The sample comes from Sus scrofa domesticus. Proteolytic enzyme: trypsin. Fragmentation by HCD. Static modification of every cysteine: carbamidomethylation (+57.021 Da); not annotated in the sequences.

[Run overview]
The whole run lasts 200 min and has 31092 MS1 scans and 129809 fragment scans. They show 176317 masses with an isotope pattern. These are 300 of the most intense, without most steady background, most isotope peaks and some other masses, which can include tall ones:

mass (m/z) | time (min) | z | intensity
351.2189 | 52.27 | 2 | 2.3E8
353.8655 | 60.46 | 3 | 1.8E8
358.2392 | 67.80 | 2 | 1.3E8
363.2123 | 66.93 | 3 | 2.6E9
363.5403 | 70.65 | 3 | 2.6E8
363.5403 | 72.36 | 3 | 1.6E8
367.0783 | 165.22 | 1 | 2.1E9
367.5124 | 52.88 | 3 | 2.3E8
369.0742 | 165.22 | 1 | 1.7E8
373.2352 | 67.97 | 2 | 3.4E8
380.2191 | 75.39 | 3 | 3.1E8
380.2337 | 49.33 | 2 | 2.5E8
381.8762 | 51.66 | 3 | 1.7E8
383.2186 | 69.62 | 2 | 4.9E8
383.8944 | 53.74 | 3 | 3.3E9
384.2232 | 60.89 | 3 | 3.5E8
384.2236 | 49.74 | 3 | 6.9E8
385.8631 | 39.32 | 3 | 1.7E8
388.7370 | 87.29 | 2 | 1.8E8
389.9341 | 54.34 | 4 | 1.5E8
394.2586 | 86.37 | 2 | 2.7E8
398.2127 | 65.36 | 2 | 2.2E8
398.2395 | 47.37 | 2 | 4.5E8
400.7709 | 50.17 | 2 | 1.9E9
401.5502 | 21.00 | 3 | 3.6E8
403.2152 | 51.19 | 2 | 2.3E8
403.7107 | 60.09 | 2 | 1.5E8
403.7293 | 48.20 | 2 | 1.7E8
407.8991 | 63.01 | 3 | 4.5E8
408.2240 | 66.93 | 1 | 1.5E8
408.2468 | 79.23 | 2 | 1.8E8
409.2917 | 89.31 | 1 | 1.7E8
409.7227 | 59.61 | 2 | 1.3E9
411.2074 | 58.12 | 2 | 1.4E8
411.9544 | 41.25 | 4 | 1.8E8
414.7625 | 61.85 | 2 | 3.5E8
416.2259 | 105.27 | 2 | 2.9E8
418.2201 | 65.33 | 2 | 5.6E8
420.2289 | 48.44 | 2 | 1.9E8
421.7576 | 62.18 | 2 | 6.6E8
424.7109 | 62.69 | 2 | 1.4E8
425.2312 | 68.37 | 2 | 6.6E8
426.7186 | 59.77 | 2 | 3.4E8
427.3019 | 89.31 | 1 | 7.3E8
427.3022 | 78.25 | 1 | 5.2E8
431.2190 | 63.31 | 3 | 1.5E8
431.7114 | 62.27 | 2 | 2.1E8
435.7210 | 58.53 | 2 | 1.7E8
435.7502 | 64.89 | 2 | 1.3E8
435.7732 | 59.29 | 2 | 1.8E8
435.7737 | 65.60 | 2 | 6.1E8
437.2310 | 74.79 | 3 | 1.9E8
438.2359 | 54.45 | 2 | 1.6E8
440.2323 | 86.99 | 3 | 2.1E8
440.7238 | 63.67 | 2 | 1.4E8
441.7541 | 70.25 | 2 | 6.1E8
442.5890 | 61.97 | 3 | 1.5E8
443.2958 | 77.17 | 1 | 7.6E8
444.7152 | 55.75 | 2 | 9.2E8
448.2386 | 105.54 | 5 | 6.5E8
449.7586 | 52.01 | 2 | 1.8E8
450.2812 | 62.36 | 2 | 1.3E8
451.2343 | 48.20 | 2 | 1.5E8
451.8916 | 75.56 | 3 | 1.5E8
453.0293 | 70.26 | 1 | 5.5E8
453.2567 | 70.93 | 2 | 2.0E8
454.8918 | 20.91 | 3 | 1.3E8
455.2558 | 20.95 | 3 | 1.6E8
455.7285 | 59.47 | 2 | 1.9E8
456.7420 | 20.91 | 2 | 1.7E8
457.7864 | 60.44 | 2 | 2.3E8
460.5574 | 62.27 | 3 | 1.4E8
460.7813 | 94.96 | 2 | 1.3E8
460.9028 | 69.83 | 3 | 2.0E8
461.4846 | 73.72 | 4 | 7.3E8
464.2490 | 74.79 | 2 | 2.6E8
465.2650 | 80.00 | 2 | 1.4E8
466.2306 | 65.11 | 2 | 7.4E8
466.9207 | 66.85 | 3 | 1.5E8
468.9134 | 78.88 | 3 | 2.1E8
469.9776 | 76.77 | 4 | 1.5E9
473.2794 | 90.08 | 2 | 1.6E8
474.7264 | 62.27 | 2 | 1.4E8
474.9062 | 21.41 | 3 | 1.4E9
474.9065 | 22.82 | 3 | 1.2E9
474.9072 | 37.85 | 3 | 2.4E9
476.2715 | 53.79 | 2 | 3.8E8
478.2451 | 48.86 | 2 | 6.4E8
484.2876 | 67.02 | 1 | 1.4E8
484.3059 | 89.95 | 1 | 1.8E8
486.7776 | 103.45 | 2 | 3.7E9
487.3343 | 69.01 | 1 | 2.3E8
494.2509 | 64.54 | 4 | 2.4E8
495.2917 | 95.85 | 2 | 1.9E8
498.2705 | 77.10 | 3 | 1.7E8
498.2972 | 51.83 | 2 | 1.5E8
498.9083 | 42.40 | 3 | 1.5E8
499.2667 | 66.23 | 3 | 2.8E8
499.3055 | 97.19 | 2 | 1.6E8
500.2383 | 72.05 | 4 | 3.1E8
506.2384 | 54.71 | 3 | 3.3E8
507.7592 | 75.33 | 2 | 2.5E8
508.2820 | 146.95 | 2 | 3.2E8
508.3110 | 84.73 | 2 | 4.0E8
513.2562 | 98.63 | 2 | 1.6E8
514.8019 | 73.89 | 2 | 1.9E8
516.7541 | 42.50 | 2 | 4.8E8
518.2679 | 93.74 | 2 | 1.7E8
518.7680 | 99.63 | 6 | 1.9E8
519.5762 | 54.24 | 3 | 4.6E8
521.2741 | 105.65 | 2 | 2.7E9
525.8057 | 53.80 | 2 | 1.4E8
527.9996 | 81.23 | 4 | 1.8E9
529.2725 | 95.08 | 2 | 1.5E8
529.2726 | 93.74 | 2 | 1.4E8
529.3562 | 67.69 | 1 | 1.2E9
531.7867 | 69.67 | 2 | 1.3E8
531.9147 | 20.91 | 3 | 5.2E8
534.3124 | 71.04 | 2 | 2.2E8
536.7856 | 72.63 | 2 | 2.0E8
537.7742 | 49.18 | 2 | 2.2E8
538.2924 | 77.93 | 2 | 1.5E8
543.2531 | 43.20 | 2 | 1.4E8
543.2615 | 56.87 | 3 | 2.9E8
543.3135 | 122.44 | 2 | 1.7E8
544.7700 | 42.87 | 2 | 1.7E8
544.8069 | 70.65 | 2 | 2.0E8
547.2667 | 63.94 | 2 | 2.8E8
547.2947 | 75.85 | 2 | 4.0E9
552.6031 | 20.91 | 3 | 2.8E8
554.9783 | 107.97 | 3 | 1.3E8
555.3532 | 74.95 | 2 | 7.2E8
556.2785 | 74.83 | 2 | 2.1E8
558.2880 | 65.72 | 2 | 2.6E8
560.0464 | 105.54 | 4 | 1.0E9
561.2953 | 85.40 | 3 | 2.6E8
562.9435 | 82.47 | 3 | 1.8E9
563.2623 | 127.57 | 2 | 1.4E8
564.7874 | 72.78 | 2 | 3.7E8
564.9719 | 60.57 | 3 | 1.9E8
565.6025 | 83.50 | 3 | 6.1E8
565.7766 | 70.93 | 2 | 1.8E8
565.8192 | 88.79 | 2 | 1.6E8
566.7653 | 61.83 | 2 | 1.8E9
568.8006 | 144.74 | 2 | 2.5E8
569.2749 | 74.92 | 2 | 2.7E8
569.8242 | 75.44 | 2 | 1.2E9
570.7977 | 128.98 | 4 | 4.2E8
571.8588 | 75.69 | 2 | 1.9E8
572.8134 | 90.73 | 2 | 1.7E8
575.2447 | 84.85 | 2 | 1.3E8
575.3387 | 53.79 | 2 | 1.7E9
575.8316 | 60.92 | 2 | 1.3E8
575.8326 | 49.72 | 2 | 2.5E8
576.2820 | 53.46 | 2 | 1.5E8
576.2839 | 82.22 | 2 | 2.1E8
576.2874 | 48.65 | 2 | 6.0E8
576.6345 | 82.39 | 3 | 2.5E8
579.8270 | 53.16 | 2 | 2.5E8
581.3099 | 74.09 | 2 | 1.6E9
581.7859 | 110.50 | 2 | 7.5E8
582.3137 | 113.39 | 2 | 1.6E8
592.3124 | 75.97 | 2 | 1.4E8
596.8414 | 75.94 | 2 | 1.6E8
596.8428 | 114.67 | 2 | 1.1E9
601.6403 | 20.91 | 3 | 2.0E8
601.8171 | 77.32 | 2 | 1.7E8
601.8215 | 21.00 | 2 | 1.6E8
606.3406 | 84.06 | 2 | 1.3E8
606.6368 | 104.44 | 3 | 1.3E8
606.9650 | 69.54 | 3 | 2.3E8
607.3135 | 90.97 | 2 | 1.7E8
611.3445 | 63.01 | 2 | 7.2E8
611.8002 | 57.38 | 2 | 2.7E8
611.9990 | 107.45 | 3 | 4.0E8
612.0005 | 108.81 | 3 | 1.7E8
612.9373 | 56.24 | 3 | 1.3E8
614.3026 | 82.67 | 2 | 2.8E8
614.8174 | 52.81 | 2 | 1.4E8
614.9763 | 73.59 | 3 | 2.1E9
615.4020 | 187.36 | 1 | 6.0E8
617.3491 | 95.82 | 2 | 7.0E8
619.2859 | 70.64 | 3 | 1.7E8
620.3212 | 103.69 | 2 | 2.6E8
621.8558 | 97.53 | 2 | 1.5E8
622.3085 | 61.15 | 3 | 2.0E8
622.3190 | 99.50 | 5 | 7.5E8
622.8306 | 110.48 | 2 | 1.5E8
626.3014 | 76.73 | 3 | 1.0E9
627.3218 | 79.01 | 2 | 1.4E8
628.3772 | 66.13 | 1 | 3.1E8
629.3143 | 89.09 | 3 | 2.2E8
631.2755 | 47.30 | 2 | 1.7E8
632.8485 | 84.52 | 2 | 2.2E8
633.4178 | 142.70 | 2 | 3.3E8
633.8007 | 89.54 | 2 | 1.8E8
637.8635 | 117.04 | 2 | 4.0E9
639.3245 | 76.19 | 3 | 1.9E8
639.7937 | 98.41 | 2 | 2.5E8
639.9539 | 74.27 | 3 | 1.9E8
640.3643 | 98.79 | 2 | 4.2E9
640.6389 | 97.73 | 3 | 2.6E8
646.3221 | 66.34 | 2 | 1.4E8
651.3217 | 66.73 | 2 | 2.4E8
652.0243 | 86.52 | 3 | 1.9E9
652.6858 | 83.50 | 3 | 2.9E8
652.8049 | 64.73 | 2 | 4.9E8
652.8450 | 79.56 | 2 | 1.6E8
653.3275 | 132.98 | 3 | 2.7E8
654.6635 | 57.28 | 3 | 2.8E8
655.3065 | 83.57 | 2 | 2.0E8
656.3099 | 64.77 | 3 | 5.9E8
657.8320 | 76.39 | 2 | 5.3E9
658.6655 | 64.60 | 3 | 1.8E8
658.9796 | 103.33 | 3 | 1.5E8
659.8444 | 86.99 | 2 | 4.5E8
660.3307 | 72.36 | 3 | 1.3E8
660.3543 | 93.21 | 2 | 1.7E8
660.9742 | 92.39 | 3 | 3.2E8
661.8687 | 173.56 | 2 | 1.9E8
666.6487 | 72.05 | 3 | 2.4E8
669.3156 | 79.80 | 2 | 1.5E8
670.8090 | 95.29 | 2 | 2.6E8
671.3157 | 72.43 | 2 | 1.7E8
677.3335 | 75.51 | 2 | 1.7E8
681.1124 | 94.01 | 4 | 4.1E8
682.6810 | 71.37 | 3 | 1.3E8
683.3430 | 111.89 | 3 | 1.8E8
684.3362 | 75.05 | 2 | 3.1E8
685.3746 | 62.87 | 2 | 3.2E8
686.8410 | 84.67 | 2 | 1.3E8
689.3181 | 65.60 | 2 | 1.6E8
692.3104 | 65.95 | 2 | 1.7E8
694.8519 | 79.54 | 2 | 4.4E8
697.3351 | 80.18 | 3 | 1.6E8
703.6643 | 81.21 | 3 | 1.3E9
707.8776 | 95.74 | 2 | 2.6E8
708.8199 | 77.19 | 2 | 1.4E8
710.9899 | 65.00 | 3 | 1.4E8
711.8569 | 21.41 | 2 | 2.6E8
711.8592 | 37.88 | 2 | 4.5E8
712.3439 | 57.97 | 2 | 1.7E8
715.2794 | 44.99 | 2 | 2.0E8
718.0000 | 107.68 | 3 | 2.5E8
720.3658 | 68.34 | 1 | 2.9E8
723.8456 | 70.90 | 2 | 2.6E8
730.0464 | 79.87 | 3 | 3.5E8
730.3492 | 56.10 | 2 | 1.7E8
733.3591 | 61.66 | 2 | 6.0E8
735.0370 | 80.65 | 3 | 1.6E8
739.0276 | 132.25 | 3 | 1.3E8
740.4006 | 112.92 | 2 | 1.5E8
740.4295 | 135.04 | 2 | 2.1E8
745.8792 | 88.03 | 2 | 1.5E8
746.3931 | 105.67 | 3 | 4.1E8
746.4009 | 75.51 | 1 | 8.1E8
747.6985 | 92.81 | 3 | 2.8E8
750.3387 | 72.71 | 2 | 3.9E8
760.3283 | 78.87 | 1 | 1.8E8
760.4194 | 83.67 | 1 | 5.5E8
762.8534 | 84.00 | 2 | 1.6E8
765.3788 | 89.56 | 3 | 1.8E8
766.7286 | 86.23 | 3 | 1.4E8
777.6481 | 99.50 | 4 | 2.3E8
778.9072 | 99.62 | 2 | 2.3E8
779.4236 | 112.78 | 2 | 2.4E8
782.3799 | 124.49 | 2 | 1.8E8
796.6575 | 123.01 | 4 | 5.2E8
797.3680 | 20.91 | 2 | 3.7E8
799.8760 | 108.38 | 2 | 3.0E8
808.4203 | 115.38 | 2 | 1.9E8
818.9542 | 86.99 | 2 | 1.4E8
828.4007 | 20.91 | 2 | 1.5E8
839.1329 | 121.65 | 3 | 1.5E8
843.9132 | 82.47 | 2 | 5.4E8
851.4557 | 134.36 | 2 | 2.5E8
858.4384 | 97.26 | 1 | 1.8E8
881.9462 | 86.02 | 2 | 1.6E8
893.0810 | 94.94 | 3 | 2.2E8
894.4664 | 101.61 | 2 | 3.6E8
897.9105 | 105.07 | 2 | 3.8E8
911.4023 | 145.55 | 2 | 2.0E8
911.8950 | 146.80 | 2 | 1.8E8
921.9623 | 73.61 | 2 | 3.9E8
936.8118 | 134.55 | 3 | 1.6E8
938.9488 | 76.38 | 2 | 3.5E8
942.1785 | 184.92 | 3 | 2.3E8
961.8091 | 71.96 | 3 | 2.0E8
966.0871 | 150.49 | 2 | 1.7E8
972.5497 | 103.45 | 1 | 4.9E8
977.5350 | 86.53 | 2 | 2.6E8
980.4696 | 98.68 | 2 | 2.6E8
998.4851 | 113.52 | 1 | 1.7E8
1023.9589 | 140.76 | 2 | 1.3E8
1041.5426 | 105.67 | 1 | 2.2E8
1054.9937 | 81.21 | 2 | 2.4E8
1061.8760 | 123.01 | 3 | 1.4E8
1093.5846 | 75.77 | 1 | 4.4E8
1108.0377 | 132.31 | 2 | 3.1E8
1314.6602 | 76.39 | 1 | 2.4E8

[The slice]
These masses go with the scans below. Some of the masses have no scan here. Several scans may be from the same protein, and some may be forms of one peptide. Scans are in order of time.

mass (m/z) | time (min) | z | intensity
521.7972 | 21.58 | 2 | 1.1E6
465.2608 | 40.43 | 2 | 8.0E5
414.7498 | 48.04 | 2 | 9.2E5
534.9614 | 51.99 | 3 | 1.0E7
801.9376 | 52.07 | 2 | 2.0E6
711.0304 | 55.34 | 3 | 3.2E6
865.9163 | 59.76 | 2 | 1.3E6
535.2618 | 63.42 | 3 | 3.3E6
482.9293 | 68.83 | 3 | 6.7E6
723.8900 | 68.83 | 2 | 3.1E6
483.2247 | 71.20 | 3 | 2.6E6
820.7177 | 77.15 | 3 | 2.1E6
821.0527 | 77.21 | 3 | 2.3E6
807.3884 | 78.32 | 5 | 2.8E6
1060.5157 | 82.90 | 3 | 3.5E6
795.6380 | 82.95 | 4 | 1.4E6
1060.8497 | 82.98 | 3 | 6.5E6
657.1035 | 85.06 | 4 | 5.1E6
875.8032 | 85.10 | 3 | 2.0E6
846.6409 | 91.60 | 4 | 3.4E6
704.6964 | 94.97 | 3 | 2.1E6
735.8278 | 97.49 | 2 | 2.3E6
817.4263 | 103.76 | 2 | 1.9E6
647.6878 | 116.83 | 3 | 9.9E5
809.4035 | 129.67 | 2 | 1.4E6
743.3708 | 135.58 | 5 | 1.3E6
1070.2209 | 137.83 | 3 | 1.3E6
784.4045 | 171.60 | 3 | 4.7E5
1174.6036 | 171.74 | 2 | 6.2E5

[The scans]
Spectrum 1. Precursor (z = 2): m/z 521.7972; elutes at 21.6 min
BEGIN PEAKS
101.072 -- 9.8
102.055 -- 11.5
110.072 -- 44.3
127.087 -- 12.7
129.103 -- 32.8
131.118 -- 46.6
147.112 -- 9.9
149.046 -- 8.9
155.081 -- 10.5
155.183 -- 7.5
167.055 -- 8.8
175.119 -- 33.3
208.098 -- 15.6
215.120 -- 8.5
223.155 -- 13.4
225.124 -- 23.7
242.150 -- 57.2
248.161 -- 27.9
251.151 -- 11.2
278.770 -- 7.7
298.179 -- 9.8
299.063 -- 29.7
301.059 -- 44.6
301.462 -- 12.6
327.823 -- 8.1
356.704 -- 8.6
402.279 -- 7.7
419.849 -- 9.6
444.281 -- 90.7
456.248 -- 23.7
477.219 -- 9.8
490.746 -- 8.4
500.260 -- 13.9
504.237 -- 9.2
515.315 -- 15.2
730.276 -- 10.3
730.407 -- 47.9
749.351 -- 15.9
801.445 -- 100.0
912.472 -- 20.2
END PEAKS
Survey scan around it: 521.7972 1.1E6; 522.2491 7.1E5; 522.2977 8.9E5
Putative peptide: IQAGGTAPVTK (confident)
Peak identities:
147.112  y1
248.161  y2
444.281  y4
515.315  y5
730.407  y8
801.445  y9
242.150  b2
129.103  y1-H2O
356.704  y8-H2O++
912.472  y10-NH3
456.248  y10-H2O++
225.124  b2-NH3
101.072  imm Q

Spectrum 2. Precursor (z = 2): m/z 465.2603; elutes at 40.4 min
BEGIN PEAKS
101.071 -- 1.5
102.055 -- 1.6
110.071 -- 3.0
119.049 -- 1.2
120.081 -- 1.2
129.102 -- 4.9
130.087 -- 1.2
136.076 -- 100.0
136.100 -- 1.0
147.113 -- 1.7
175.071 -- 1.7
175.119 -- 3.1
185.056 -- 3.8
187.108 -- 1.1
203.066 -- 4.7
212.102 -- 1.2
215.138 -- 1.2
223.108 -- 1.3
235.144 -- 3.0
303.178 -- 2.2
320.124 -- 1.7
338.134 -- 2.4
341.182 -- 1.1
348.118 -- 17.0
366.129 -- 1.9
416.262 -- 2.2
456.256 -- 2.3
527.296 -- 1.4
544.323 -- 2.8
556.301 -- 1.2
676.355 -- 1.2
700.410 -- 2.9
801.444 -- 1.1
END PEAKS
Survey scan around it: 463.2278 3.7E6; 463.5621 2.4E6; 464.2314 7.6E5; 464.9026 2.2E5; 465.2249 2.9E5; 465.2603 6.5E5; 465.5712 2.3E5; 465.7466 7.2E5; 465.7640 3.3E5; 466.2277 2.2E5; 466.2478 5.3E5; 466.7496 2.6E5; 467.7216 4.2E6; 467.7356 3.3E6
Putative peptide: QTGVQIAGR (probable)
Peak identities:
175.119  y1
303.178  y3
416.262  y4
544.323  y5
700.410  y7
527.296  y5-NH3
212.102  b2-H2O
101.071  a1
456.256  p-H2O++

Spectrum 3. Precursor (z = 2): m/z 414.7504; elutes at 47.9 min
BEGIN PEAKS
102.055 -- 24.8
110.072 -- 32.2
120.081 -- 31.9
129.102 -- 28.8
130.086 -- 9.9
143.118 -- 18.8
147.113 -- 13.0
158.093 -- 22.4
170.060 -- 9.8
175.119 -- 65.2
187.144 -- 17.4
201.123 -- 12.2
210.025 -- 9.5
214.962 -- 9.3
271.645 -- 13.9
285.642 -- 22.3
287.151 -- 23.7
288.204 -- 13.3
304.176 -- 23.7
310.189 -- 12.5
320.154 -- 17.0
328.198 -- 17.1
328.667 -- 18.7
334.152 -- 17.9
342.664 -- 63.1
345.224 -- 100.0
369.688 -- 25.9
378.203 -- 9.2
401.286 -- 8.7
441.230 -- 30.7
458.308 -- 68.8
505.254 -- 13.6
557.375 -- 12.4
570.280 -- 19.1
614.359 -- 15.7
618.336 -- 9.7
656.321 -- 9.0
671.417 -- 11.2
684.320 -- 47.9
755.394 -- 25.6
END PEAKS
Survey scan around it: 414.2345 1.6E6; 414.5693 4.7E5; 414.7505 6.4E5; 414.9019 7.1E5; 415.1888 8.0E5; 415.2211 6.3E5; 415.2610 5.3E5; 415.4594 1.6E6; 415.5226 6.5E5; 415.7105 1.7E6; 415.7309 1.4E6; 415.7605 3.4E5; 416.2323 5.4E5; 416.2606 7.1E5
Putative peptide: none found

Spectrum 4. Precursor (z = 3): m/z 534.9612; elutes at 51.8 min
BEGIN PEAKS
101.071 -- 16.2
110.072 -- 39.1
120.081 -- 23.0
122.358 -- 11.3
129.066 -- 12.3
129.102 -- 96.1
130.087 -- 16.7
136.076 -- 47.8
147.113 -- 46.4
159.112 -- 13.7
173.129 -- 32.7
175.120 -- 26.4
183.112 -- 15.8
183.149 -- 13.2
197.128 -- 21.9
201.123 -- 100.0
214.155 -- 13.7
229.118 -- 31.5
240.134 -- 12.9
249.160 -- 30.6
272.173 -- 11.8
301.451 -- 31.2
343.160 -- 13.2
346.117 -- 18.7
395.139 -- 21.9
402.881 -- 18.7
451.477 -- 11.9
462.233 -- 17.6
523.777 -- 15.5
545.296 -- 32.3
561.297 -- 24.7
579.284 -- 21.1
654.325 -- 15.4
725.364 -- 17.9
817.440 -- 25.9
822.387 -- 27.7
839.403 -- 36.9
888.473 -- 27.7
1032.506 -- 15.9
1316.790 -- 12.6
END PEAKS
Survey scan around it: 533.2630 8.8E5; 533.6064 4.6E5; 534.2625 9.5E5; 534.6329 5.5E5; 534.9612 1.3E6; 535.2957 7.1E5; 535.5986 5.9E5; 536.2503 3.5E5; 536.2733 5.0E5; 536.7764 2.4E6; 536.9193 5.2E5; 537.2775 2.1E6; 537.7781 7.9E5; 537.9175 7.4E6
Putative peptide: LSVTGVSAASGKPAETK (probable)
Peak identities:
147.113  y1
545.296  y5
817.440  y8
888.473  y9
523.777  y11++
201.123  b2
129.102  y1-H2O
130.087  y1-NH3
183.112  b2-H2O
173.129  a2
Likely interfering peptide: VENACYALK, 2+, precursor 534.26. Ions: b2 229.118, b3 343.160, y5 654.325, y6 725.364, y7 839.403

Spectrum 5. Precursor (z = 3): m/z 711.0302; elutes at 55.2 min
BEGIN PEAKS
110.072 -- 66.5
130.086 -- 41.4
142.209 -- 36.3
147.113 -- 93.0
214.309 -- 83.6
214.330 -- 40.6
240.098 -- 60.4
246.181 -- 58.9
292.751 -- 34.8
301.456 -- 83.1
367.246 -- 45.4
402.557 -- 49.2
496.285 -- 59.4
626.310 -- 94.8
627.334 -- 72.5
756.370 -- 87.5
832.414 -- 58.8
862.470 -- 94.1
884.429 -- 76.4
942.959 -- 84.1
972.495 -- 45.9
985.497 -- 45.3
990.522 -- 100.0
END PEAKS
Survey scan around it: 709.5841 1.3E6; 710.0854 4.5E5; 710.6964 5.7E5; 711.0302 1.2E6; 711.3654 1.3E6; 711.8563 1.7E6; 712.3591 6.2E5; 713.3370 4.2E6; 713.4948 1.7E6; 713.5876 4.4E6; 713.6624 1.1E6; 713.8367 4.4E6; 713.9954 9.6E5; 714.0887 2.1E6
Putative peptide: RPLEMEQQQQAYRPEVK with an M+1 precursor (confident)
Peak identities:
147.113  y1
246.181  y2
862.470  y7
990.522  y8
626.310  y15+++
367.246  b3
496.285  b4
627.334  b5
756.370  b6
884.429  b7
942.959  b15++
130.086  y1-NH3

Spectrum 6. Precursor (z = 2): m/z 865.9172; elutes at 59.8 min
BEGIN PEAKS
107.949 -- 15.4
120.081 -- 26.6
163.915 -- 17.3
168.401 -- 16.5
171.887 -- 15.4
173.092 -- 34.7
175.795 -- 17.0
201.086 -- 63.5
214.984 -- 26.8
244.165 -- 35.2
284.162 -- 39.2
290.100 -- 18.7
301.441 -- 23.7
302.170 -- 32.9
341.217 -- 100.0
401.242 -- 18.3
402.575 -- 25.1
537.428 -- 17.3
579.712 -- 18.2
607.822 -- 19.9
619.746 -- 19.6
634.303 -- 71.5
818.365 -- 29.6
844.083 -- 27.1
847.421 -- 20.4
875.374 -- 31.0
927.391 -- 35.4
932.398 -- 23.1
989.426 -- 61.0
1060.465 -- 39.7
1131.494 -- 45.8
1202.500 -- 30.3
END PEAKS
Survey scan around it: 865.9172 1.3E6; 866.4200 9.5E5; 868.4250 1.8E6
Putative peptide: TSIVQAAAGGGPGGGSGSN(deam)GK (possible)
Peak identities:
818.365  y10
875.374  y11
932.398  y12
989.426  y13
1060.465  y14
1131.494  y15
302.170  b3
401.242  b4
284.162  b3-H2O
341.217  int(IVQ)

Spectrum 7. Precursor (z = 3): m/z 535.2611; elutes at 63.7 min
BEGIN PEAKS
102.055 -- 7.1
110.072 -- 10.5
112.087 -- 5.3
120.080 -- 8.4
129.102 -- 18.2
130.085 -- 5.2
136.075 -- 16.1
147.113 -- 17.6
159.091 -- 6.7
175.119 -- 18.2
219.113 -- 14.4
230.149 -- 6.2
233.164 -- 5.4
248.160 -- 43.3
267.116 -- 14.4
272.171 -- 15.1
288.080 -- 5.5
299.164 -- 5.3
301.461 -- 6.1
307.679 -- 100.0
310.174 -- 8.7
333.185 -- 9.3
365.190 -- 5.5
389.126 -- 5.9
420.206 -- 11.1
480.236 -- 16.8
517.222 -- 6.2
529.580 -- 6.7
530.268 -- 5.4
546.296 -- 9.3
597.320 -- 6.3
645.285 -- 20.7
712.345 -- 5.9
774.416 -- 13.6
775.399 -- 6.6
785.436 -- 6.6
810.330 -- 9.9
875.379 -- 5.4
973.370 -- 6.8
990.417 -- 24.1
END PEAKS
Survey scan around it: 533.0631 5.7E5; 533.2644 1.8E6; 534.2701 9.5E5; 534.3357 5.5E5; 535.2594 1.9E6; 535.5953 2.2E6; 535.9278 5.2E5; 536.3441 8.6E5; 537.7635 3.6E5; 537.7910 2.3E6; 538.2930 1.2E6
Putative peptide: RLMEDTEDWRPR (confident)
Peak identities:
175.119  y1
272.171  y2
307.679  y4++
365.190  y5++
480.236  y7++
530.268  b4
875.379  b7
990.417  b8
597.320  y4-NH3
299.164  y4-NH3++
712.345  y5-NH3
529.580  p-NH3+++
102.055  imm E
112.087  imm R-NH3
159.091  imm W

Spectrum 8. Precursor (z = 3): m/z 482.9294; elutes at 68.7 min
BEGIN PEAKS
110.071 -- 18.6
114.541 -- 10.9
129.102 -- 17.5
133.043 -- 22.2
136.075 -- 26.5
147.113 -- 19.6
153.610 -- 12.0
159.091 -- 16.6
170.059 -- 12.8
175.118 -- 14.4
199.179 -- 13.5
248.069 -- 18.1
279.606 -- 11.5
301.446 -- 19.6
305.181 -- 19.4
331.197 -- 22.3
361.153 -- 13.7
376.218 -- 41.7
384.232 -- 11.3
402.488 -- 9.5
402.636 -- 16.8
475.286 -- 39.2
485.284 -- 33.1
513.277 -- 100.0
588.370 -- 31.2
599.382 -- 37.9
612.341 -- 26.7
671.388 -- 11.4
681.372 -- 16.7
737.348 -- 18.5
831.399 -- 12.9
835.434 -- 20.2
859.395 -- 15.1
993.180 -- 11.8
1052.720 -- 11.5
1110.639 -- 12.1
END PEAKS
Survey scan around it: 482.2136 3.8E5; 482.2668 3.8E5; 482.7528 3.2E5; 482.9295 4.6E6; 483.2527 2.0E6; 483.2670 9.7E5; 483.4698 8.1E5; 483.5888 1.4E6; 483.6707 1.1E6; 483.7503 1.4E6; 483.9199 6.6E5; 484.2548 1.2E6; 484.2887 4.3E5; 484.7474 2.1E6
Putative peptide: RLGGEVSCLVAGTK (confident)
Peak identities:
147.113  y1
305.181  y3
376.218  y4
475.286  y5
588.370  y6
835.434  y8
384.232  b4
513.277  b5
612.341  b6
129.102  y1-H2O
681.372  b7-H2O
485.284  a5
248.069  int(SC)
361.153  int(SCL)
133.043  imm C(cam)

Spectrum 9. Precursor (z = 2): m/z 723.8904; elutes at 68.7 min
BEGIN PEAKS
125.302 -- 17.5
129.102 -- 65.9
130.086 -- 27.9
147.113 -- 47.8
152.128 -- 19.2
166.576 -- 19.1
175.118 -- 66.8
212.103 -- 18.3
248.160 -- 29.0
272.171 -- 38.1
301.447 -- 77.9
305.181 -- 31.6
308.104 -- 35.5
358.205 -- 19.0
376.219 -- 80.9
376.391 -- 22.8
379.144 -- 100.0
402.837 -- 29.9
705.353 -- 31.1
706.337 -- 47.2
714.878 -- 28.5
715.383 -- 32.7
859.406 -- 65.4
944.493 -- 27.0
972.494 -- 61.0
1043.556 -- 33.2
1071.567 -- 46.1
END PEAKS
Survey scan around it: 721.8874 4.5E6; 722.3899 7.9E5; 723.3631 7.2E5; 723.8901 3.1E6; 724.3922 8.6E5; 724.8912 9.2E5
The same neutral mass as scan 8, in a different charge state and at about the same time. Recurring here: scan 8's y1, y3 and y4.
Putative peptide: RLGGEVSCLVAGTK (probable)
Peak identities:
147.113  y1
248.160  y2
305.181  y3
376.219  y4
859.406  b8
972.494  b9
1071.567  b10
129.102  y1-H2O
130.086  y1-NH3
358.205  y4-H2O
944.493  a9
714.878  p-H2O++
715.383  p-NH3++

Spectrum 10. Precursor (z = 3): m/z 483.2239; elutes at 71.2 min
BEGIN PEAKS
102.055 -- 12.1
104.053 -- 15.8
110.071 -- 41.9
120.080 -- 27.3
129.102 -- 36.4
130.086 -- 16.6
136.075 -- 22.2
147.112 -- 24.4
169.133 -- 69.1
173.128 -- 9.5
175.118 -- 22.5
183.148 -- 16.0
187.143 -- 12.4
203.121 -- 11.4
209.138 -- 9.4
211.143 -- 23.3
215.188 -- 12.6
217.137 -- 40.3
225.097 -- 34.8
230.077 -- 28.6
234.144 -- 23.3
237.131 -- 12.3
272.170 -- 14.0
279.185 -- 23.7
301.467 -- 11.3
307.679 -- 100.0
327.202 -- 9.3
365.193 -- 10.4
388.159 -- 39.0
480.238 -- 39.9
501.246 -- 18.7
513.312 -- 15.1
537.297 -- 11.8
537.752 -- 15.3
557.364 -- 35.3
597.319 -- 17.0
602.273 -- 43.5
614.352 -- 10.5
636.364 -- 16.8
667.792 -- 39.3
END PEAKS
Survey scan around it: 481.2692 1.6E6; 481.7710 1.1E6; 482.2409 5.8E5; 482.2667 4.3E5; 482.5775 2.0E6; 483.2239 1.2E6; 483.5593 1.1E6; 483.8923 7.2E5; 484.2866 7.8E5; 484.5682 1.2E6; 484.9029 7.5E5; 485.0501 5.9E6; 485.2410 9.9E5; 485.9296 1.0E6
Relative to scan 7, this peptide measures about 156.11 Da lighter. Shared peaks include that scan's y1, y2, y4++, y5++ and y7++.
Putative peptide: LMEDTEDWRPR (confident)
Peak identities:
175.118  y1
272.170  y2
614.352  y4
307.679  y4++
365.193  y5++
480.238  y7++
537.752  y8++
602.273  y9++
667.792  y10++
597.319  y4-NH3
217.137  a2
102.055  imm E
104.053  imm M

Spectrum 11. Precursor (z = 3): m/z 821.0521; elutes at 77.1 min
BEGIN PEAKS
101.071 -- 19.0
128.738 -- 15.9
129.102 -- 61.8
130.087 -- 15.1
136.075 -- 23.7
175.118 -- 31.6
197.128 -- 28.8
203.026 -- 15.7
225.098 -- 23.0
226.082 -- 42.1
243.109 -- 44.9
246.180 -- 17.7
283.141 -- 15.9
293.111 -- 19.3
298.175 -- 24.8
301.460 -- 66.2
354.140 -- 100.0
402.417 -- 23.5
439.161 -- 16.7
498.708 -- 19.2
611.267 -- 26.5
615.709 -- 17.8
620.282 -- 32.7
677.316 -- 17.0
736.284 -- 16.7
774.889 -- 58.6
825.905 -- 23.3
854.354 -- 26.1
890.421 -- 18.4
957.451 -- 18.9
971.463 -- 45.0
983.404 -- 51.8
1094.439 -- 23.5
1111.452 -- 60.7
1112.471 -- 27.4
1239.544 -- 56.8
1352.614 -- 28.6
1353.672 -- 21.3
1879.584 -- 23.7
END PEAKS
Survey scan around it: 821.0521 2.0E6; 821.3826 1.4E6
Putative peptide: QNQFYETPVIKQENESGYER with an M+2 precursor (likely) or QNQ(deam)FYETPVIKQENESGYER with an M+1 precursor (unlikely)
The extra dalton could be deamidation or an isotope peak.
Peak identities, taking the likeliest candidate:
175.118  y1
611.267  y5
854.354  y7
983.404  y8
1111.452  y9
1239.544  y10
620.282  y10++
774.889  y13++
971.463  y16++
243.109  b2
1094.439  y9-NH3
225.098  b2-H2O
226.082  b2-NH3
354.140  b3-NH3
101.071  a1
197.128  int(PV)
293.111  int(YE)
298.175  int(TPV)
136.075  imm Y

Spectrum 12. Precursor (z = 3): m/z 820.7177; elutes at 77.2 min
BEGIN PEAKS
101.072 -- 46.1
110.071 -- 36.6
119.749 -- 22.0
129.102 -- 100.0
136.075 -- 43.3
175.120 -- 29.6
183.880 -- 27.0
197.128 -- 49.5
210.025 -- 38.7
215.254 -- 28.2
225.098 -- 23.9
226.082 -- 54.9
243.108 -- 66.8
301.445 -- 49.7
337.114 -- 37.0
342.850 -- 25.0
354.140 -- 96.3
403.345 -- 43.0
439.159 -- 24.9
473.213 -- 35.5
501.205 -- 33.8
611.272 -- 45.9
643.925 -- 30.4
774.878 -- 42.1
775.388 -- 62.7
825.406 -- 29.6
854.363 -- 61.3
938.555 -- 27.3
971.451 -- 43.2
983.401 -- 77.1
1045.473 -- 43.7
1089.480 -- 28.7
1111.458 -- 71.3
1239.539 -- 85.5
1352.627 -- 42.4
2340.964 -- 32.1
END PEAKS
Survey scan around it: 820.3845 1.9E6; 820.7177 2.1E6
Putative peptide: QNQFYETPVIKQENESGYER with an M+1 precursor (probable) or QNQ(deam)FYETPVIKQENESGYER (unlikely)
The extra dalton could be deamidation or an isotope peak.
Peak identities, taking the likeliest candidate:
175.120  y1
611.272  y5
854.363  y7
983.401  y8
1111.458  y9
1239.539  y10
1352.627  y11
774.878  y13++
825.406  y14++
971.451  y16++
243.108  b2
225.098  b2-H2O
226.082  b2-NH3
354.140  b3-NH3
501.205  b4-NH3
1089.480  b9-H2O
101.072  a1
197.128  int(PV)
136.075  imm Y

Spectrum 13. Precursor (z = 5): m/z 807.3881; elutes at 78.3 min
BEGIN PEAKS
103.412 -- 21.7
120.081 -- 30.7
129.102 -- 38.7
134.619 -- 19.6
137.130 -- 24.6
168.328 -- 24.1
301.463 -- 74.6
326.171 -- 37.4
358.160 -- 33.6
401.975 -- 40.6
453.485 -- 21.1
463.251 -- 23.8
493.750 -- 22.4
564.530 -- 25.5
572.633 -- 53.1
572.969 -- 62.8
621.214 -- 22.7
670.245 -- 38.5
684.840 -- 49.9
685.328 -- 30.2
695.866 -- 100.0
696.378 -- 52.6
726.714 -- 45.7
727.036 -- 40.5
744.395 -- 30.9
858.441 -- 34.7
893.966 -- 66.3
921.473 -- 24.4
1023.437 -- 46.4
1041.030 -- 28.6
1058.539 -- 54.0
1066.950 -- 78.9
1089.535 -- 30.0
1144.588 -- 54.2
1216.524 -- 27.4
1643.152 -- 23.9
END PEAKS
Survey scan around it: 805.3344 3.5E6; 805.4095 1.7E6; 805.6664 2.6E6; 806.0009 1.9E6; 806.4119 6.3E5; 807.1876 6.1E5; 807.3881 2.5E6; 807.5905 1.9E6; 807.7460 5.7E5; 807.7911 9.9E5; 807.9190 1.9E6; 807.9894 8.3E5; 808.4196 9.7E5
Putative peptide: KPEAPKKPEAAQDPIDALSGDFDRCPSTTETSENTTK with an M+1 precursor (possible)
Peak identities:
463.251  y4
1023.437  y18++
1066.950  y19++
1216.524  y22++
695.866  b13++
744.395  b14++
858.441  b16++
572.633  b16+++
893.966  b17++
129.102  y1-H2O
1144.588  b22-H2O++
326.171  int(DPI)
120.081  imm F
572.969  b16+++ M+1

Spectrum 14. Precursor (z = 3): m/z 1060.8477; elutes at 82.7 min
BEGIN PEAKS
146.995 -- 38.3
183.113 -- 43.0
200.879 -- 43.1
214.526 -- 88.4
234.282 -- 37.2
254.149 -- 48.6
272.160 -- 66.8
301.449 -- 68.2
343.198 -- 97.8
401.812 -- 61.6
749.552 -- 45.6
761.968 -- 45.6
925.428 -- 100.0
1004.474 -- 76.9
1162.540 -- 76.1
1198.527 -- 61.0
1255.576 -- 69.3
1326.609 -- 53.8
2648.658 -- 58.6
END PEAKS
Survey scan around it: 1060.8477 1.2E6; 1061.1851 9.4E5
Putative peptide: LSAAVSEVVSQTSAPTTHSAGPPPDTVQSDDK with an M+1 precursor (possible)
Peak identities:
1255.576  y12
1326.609  y13
925.428  y18++
1004.474  y20++
1162.540  y23++
272.160  b3
343.198  b4
183.113  b2-H2O
254.149  b3-H2O

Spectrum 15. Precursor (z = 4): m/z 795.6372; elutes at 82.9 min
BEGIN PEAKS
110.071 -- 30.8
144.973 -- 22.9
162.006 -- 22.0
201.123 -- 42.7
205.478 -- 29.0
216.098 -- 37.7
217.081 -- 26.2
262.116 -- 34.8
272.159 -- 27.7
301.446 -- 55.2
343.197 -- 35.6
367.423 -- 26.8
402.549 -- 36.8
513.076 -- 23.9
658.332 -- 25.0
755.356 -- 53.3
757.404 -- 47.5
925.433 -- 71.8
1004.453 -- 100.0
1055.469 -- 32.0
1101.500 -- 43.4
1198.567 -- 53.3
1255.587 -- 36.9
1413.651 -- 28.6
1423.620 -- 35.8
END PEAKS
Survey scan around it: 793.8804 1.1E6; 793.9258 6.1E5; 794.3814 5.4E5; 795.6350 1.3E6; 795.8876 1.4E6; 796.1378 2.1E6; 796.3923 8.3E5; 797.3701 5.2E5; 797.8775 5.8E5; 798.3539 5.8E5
Putative peptide: LSAAVSEVVSQTSAPTTHSAGPPPDTVQSDDK (probable)
Peak identities:
1004.453  y9
1101.500  y10
1198.567  y11
1255.587  y12
1413.651  y14
925.433  y18++
201.123  b2
272.159  b3
343.197  b4
658.332  b7
757.404  b8
216.098  int(SQ)
217.081  int(SE)
110.071  imm H

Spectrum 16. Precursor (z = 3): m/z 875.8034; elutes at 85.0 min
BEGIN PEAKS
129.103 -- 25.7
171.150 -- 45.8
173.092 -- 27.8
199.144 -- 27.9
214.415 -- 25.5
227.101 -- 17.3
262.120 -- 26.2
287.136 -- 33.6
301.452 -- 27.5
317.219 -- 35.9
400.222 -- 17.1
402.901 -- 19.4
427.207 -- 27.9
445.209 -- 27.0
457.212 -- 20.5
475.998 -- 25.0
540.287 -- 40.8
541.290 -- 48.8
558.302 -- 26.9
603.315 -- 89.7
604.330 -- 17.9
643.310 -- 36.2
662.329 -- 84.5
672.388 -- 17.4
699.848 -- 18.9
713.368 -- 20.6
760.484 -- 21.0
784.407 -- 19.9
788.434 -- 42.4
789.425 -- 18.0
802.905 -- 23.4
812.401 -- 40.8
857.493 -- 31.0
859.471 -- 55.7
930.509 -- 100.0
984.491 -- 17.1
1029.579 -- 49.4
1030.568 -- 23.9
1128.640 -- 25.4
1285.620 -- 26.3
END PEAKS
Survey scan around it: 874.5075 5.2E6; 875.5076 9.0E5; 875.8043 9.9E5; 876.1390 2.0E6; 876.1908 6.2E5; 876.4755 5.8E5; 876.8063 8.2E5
Putative peptide: TANLNEEVNKGDIVVVAAGKPEMVK (confident)
Peak identities:
603.315  y5
788.434  y7
859.471  y8
930.509  y9
1029.579  y10
1128.640  y11
173.092  b2
287.136  b3
400.222  b4
643.310  b6
1285.620  b12
699.848  b13++
129.103  y1-H2O
457.212  int(PEMV)

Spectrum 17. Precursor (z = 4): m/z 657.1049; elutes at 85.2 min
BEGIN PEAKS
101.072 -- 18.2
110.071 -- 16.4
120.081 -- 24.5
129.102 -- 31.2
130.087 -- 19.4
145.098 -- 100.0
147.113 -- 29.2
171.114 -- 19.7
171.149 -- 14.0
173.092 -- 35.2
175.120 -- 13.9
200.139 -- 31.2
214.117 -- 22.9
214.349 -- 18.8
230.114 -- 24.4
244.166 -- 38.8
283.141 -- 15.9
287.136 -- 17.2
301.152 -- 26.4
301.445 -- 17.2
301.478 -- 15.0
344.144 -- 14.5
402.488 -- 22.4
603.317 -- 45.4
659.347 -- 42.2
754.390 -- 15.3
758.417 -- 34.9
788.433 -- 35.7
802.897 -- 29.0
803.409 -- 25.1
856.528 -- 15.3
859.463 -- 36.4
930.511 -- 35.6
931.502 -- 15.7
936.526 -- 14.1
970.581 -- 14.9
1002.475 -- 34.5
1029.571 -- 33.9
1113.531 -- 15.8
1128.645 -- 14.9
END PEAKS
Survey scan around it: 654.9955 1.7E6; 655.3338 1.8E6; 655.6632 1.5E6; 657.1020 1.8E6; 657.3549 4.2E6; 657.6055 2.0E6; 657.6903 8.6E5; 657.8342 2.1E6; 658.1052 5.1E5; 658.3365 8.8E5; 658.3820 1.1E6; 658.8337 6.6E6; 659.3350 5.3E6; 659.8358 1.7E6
Same neutral mass as scan 16, at another charge and at about the same time. Shared peaks include scan 16's b2, b3, y5, y7, y8, y9, y10 and y11.
Putative peptide: TANLNEEVNKGDIVVVAAGKPEMVK (probable)
Peak identities:
147.113  y1
603.317  y5
788.433  y7
859.463  y8
930.511  y9
1029.571  y10
1128.645  y11
173.092  b2
287.136  b3
129.102  y1-H2O
130.087  y1-NH3
145.098  a2
301.152  int(KGD)

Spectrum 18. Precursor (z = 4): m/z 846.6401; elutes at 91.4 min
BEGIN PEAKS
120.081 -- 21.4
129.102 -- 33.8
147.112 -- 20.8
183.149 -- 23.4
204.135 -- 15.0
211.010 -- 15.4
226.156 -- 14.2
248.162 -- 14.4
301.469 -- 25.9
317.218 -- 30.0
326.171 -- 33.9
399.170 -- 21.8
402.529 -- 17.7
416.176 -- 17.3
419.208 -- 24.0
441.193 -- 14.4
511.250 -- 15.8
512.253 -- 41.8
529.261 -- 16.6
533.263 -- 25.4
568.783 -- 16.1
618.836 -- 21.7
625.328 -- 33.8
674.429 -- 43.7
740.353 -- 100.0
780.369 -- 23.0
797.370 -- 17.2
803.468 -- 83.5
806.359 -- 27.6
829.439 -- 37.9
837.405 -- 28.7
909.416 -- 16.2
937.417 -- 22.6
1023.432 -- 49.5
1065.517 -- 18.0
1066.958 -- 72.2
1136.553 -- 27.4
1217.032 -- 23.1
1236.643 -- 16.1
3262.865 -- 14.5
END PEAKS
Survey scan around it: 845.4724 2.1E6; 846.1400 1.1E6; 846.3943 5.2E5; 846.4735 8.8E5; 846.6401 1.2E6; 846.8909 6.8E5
Putative peptide: KPEAAQDPIDALSGDFDRCPSTTETSENTTK with an M+2 precursor (probable)
Peak identities:
147.112  y1
248.162  y2
780.369  y7
909.416  y8
806.359  y14++
937.417  y16++
1023.432  y18++
1066.958  y19++
226.156  b2
625.328  b6
740.353  b7
837.405  b8
419.208  b8++
1065.517  b10
533.263  b10++
1136.553  b11
568.783  b11++
129.102  y1-H2O
797.370  y14-H2O++
326.171  int(DPI)
441.193  int(DPID)
120.081  imm F

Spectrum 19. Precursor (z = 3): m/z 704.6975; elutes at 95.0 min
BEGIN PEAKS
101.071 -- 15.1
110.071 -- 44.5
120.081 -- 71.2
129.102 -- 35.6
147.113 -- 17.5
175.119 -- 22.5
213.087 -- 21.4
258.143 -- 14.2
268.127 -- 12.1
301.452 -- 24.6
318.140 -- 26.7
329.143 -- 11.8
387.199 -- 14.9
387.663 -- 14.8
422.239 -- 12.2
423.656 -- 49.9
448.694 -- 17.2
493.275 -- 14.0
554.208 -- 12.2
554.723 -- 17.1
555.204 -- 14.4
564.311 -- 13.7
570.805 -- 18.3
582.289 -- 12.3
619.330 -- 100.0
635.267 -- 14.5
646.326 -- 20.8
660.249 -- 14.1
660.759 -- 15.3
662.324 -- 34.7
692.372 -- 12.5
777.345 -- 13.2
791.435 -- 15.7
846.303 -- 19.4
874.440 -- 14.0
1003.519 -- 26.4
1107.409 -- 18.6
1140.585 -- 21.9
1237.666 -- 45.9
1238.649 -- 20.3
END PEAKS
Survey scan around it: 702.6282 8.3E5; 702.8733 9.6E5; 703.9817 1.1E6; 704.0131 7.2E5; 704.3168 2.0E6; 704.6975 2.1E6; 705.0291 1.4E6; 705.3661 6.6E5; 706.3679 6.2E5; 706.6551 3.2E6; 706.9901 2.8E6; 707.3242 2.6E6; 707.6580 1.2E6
Putative peptide: QEAPTSFLPPEASQLKPDR with an M+1 precursor (probable)
Peak identities:
175.119  y1
387.199  y3
422.239  y7++
1140.585  y10
570.805  y10++
1237.666  y11
619.330  y11++
329.143  b3
874.440  b8
101.071  a1
120.081  imm F

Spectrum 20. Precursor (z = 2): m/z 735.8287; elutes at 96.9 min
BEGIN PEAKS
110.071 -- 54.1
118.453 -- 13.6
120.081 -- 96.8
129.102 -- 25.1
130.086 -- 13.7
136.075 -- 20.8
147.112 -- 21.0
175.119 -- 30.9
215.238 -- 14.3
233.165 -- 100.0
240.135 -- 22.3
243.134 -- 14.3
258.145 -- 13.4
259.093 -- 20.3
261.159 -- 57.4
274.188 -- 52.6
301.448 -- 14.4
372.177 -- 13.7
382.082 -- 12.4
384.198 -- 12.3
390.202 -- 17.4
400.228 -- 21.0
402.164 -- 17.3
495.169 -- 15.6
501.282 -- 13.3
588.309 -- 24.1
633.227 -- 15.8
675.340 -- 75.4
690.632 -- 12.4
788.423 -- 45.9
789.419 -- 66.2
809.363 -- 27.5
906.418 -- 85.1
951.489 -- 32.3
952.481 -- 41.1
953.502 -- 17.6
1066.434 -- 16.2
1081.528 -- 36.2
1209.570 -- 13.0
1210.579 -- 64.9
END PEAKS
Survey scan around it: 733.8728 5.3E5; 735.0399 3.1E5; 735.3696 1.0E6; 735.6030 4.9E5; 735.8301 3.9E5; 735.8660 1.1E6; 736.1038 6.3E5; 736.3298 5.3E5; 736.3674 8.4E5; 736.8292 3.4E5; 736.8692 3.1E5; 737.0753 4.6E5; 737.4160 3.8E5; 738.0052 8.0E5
Putative peptide: GSIFCPPCYDVR (confident)
Peak identities:
175.119  y1
274.188  y2
809.363  y6
906.418  y7
258.145  b3
240.135  b3-H2O
120.081  imm F
136.075  imm Y

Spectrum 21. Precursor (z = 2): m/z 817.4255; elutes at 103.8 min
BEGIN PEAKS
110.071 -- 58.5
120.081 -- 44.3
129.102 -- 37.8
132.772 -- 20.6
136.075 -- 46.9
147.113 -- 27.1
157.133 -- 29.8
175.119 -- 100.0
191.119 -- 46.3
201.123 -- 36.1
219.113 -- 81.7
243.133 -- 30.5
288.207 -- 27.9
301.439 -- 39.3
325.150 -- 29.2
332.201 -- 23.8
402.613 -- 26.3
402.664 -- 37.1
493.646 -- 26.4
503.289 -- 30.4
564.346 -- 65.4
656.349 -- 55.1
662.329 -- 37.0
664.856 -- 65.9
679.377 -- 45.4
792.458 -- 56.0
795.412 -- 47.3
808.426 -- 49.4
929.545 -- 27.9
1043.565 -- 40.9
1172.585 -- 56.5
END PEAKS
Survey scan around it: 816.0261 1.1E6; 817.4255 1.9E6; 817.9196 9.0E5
Putative peptide: AFLEENHLDYIIR with an M+1 precursor (confident)
Peak identities:
175.119  y1
288.207  y2
564.346  y4
679.377  y5
792.458  y6
1043.565  y8
1172.585  y9
219.113  b2
332.201  b3
191.119  a2
243.133  int(LE)
110.071  imm H
120.081  imm F
136.075  imm Y

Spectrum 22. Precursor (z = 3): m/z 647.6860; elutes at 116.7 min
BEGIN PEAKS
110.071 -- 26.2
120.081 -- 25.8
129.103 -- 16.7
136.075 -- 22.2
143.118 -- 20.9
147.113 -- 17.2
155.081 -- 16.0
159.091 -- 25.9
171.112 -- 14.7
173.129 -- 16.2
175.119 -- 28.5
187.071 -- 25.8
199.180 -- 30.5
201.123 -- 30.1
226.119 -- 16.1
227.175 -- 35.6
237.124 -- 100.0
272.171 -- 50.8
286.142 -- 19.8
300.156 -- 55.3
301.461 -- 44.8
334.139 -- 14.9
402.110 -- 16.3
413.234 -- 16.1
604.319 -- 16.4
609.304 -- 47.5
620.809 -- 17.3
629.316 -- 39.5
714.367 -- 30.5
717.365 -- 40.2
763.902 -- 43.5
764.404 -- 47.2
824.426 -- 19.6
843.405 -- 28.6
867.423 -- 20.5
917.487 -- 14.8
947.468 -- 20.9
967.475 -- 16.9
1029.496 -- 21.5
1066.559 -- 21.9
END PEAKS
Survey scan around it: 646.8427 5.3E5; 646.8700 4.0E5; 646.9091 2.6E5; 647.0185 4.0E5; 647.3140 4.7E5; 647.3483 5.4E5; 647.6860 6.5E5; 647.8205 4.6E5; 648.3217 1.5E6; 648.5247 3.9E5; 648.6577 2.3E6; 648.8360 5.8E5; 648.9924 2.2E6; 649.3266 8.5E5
Putative peptide: DALLVGIPTGSNPFREPR with an M+2 precursor (probable)
Peak identities:
175.119  y1
272.171  y2
629.316  y11++
714.367  y13++
763.902  y14++
187.071  b2
300.156  b3
413.234  b4
620.809  y11-NH3++
120.081  imm F
764.404  y14++ M+1

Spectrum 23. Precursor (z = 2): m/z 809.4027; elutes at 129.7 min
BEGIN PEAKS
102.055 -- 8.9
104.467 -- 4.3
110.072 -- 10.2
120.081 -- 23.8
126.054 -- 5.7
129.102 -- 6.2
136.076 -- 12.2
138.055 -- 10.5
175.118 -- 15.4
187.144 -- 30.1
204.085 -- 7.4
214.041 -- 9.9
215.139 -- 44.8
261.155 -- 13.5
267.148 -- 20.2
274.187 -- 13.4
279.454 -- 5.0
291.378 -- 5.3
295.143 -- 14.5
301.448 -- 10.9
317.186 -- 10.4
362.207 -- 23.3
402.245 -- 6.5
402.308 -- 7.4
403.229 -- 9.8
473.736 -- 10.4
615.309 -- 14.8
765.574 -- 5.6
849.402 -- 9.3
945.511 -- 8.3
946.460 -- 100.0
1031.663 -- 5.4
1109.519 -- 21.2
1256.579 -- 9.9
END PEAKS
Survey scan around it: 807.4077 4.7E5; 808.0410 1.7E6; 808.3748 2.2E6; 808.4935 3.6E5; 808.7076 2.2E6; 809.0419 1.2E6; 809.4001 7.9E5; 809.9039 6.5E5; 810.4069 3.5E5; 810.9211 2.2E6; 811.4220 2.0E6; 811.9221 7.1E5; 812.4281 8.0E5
Putative peptide: TLFFYPAYPDEVR (confident)
Peak identities:
175.118  y1
274.187  y2
403.229  y3
615.309  y5
849.402  y7
946.460  y8
473.736  y8++
1109.519  y9
1256.579  y10
215.139  b2
362.207  b3
187.144  a2
267.148  int(FF-CO)
295.143  int(FF)
102.055  imm E
120.081  imm F
136.076  imm Y

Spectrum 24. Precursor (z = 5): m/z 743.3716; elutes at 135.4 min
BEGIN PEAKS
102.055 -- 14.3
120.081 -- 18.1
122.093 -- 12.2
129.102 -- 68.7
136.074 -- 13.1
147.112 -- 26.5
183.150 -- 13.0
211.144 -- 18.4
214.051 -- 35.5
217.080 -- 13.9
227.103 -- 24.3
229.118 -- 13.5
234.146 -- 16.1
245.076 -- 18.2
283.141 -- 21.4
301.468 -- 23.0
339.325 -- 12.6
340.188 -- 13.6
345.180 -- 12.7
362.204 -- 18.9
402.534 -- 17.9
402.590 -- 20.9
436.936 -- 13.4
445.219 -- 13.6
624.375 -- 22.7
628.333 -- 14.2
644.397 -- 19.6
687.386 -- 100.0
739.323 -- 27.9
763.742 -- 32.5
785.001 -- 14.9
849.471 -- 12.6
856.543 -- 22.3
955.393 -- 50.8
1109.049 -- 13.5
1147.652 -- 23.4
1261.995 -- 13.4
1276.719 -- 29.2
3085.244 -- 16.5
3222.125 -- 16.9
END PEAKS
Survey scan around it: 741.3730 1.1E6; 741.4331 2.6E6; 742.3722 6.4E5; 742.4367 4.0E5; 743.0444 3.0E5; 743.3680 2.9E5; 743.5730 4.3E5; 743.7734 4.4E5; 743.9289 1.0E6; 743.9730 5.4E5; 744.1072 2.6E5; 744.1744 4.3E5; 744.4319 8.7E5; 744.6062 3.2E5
Putative peptide: DGKPLLPEAEEKPKPLSESELIDELSEDFDQSK (possible)
Peak identities:
147.112  y1
234.146  y2
362.204  y3
739.323  y6
955.393  y8
624.375  b6
129.102  y1-H2O
345.180  y3-NH3
283.141  b3-H2O
340.188  int(LPE)
102.055  imm E
120.081  imm F

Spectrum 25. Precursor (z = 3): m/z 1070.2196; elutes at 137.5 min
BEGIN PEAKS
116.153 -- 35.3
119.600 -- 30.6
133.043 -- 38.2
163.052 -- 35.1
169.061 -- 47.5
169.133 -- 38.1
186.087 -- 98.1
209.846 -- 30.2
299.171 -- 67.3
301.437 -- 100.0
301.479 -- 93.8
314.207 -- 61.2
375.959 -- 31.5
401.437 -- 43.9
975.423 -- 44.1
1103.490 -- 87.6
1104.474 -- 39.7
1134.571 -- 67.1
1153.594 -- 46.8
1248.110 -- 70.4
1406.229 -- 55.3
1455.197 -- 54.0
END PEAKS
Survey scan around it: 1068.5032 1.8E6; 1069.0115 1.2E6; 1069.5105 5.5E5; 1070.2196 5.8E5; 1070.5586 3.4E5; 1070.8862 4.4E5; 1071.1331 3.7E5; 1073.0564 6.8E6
Putative peptide: GQIVDTVVQEQRPSVLLELGAYCGYSAVR with an M+1 precursor (possible)
Peak identities:
975.423  y8
1103.490  y10
1134.571  y20++
186.087  b2
299.171  b3
169.061  b2-NH3
133.043  imm C(cam)

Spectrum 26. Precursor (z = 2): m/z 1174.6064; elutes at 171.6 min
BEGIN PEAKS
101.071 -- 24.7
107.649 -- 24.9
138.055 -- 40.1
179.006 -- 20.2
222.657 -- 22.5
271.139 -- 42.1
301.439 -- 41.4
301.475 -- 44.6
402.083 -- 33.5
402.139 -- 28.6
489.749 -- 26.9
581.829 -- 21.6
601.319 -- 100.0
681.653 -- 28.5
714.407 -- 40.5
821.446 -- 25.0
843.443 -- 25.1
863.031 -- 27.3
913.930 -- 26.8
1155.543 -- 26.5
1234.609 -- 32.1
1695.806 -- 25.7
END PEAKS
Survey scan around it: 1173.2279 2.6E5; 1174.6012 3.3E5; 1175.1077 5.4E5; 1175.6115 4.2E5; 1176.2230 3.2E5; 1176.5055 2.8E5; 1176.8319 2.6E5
Putative peptide: AAQAPSSFQLLYDLELPIEDK (probable)
Peak identities:
601.319  y5
714.407  y6
843.443  y7
1234.609  y10
271.139  b3
101.071  imm Q

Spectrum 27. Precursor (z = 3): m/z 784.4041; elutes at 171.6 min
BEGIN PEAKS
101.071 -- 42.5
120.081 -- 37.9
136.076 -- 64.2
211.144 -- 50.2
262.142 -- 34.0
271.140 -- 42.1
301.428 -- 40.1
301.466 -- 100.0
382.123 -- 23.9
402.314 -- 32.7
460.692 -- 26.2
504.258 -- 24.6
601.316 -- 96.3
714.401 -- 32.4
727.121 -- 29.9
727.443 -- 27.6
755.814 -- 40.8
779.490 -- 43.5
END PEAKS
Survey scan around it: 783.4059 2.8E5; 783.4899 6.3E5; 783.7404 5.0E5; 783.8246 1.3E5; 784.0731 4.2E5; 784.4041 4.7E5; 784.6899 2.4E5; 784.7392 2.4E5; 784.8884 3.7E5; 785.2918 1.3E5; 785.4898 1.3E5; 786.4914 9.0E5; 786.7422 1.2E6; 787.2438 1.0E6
Putative peptide: AAQAPSSFQLLYDLELPIEDK with an M+3 precursor (likely) or AAQAPSSFQ(deam)LLYDLELPIEDK with an M+2 precursor (unlikely)
The extra dalton could be deamidation or an isotope peak.
Peak identities, taking the likeliest candidate:
262.142  y2
504.258  y4
601.316  y5
714.401  y6
271.140  b3
211.144  int(LP)
101.071  imm Q
120.081  imm F
136.076  imm Y

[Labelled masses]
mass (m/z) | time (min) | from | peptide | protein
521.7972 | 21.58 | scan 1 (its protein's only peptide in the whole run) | IQAGGTAPVTK | CAST (rests on one peptide)
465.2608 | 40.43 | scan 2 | QTGVQIAGR | MTHFD1
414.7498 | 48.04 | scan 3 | unknown | -
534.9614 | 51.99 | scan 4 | LSVTGVSAASGKPAETK | CAST
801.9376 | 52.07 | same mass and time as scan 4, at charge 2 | LSVTGVSAASGKPAETK | CAST
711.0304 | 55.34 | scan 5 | RPLEMEQQQQAYRPEVK with an M+1 precursor | HNRNPUL1
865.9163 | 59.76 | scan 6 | TSIVQAAAGGGPGGGSGSN(deam)GK (uncertain) | PDLIM7, if the peptide is right
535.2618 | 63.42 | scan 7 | RLMEDTEDWRPR | PDLIM7
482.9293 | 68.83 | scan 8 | RLGGEVSCLVAGTK | Electron transfer flavoprotein subunit alpha (A0A8D0LUN3)
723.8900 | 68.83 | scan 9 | RLGGEVSCLVAGTK | Electron transfer flavoprotein subunit alpha (A0A8D0LUN3)
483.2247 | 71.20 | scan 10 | LMEDTEDWRPR | PDLIM7
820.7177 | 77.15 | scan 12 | QNQFYETPVIKQENESGYER with an M+1 precursor | HNRNPUL1
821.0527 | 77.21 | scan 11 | QNQFYETPVIKQENESGYER with an M+2 precursor (uncertain) | HNRNPUL1
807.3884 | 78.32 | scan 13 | KPEAPKKPEAAQDPIDALSGDFDRCPSTTETSENTTK with an M+1 precursor (uncertain) | CAST, if the peptide is right
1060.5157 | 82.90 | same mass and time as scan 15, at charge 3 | LSAAVSEVVSQTSAPTTHSAGPPPDTVQSDDK | a variant or close relative of CAST
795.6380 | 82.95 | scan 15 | LSAAVSEVVSQTSAPTTHSAGPPPDTVQSDDK | a variant or close relative of CAST
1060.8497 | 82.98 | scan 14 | LSAAVSEVVSQTSAPTTHSAGPPPDTVQSDDK with an M+1 precursor (uncertain) | a variant or close relative of CAST, if the peptide is right
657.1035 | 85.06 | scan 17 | TANLNEEVNKGDIVVVAAGKPEMVK | MTHFD1
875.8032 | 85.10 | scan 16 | TANLNEEVNKGDIVVVAAGKPEMVK | MTHFD1
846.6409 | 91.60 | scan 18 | KPEAAQDPIDALSGDFDRCPSTTETSENTTK with an M+2 precursor | CAST
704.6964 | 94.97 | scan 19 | QEAPTSFLPPEASQLKPDR with an M+1 precursor | HNRNPUL1
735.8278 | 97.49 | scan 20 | GSIFCPPCYDVR | PDLIM7
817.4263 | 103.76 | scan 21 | AFLEENHLDYIIR with an M+1 precursor | PPP5C
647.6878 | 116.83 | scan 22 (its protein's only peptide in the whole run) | DALLVGIPTGSNPFREPR with an M+2 precursor | GNG10 (rests on one peptide)
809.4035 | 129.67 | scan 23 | TLFFYPAYPDEVR | Arylsulfatase A (A0A8D1BDQ3)
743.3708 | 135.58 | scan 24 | DGKPLLPEAEEKPKPLSESELIDELSEDFDQSK (uncertain) | CAST, if the peptide is right
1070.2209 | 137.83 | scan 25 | GQIVDTVVQEQRPSVLLELGAYCGYSAVR with an M+1 precursor (uncertain) | COMT, if the peptide is right
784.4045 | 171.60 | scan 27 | AAQAPSSFQLLYDLELPIEDK with an M+3 precursor (uncertain) | MTHFD1
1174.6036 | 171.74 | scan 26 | AAQAPSSFQLLYDLELPIEDK | MTHFD1

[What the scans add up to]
- Scans 2, 16, 17, 26 and 27: 3 peptides of C-1-tetrahydrofolate synthase, cytoplasmic (MTHFD1, A0A8D0SJK3). These scans cover residues 158-166, 199-223 and 852-872 of its 982 residues.
- Scans 4, 15 and 18: 3 peptides of Calpastatin (CAST, P12675) or of its close relatives. Scans 13, 14 and 24 may belong here too.
- Scans 5, 11, 12 and 19: 3 peptides of Heterogeneous nuclear ribonucleoprotein U like 1 (HNRNPUL1, A0A8D0UF89). These scans cover residues 109-145 and 150-168 of its 882 residues.
- Scans 7, 10 and 20: 3 peptides of PDZ and LIM domain protein 7 (PDLIM7, A0A4X1SDF2). These scans cover residues 204-215 and 435-446 of its 567 residues. Scan 6 may belong here too.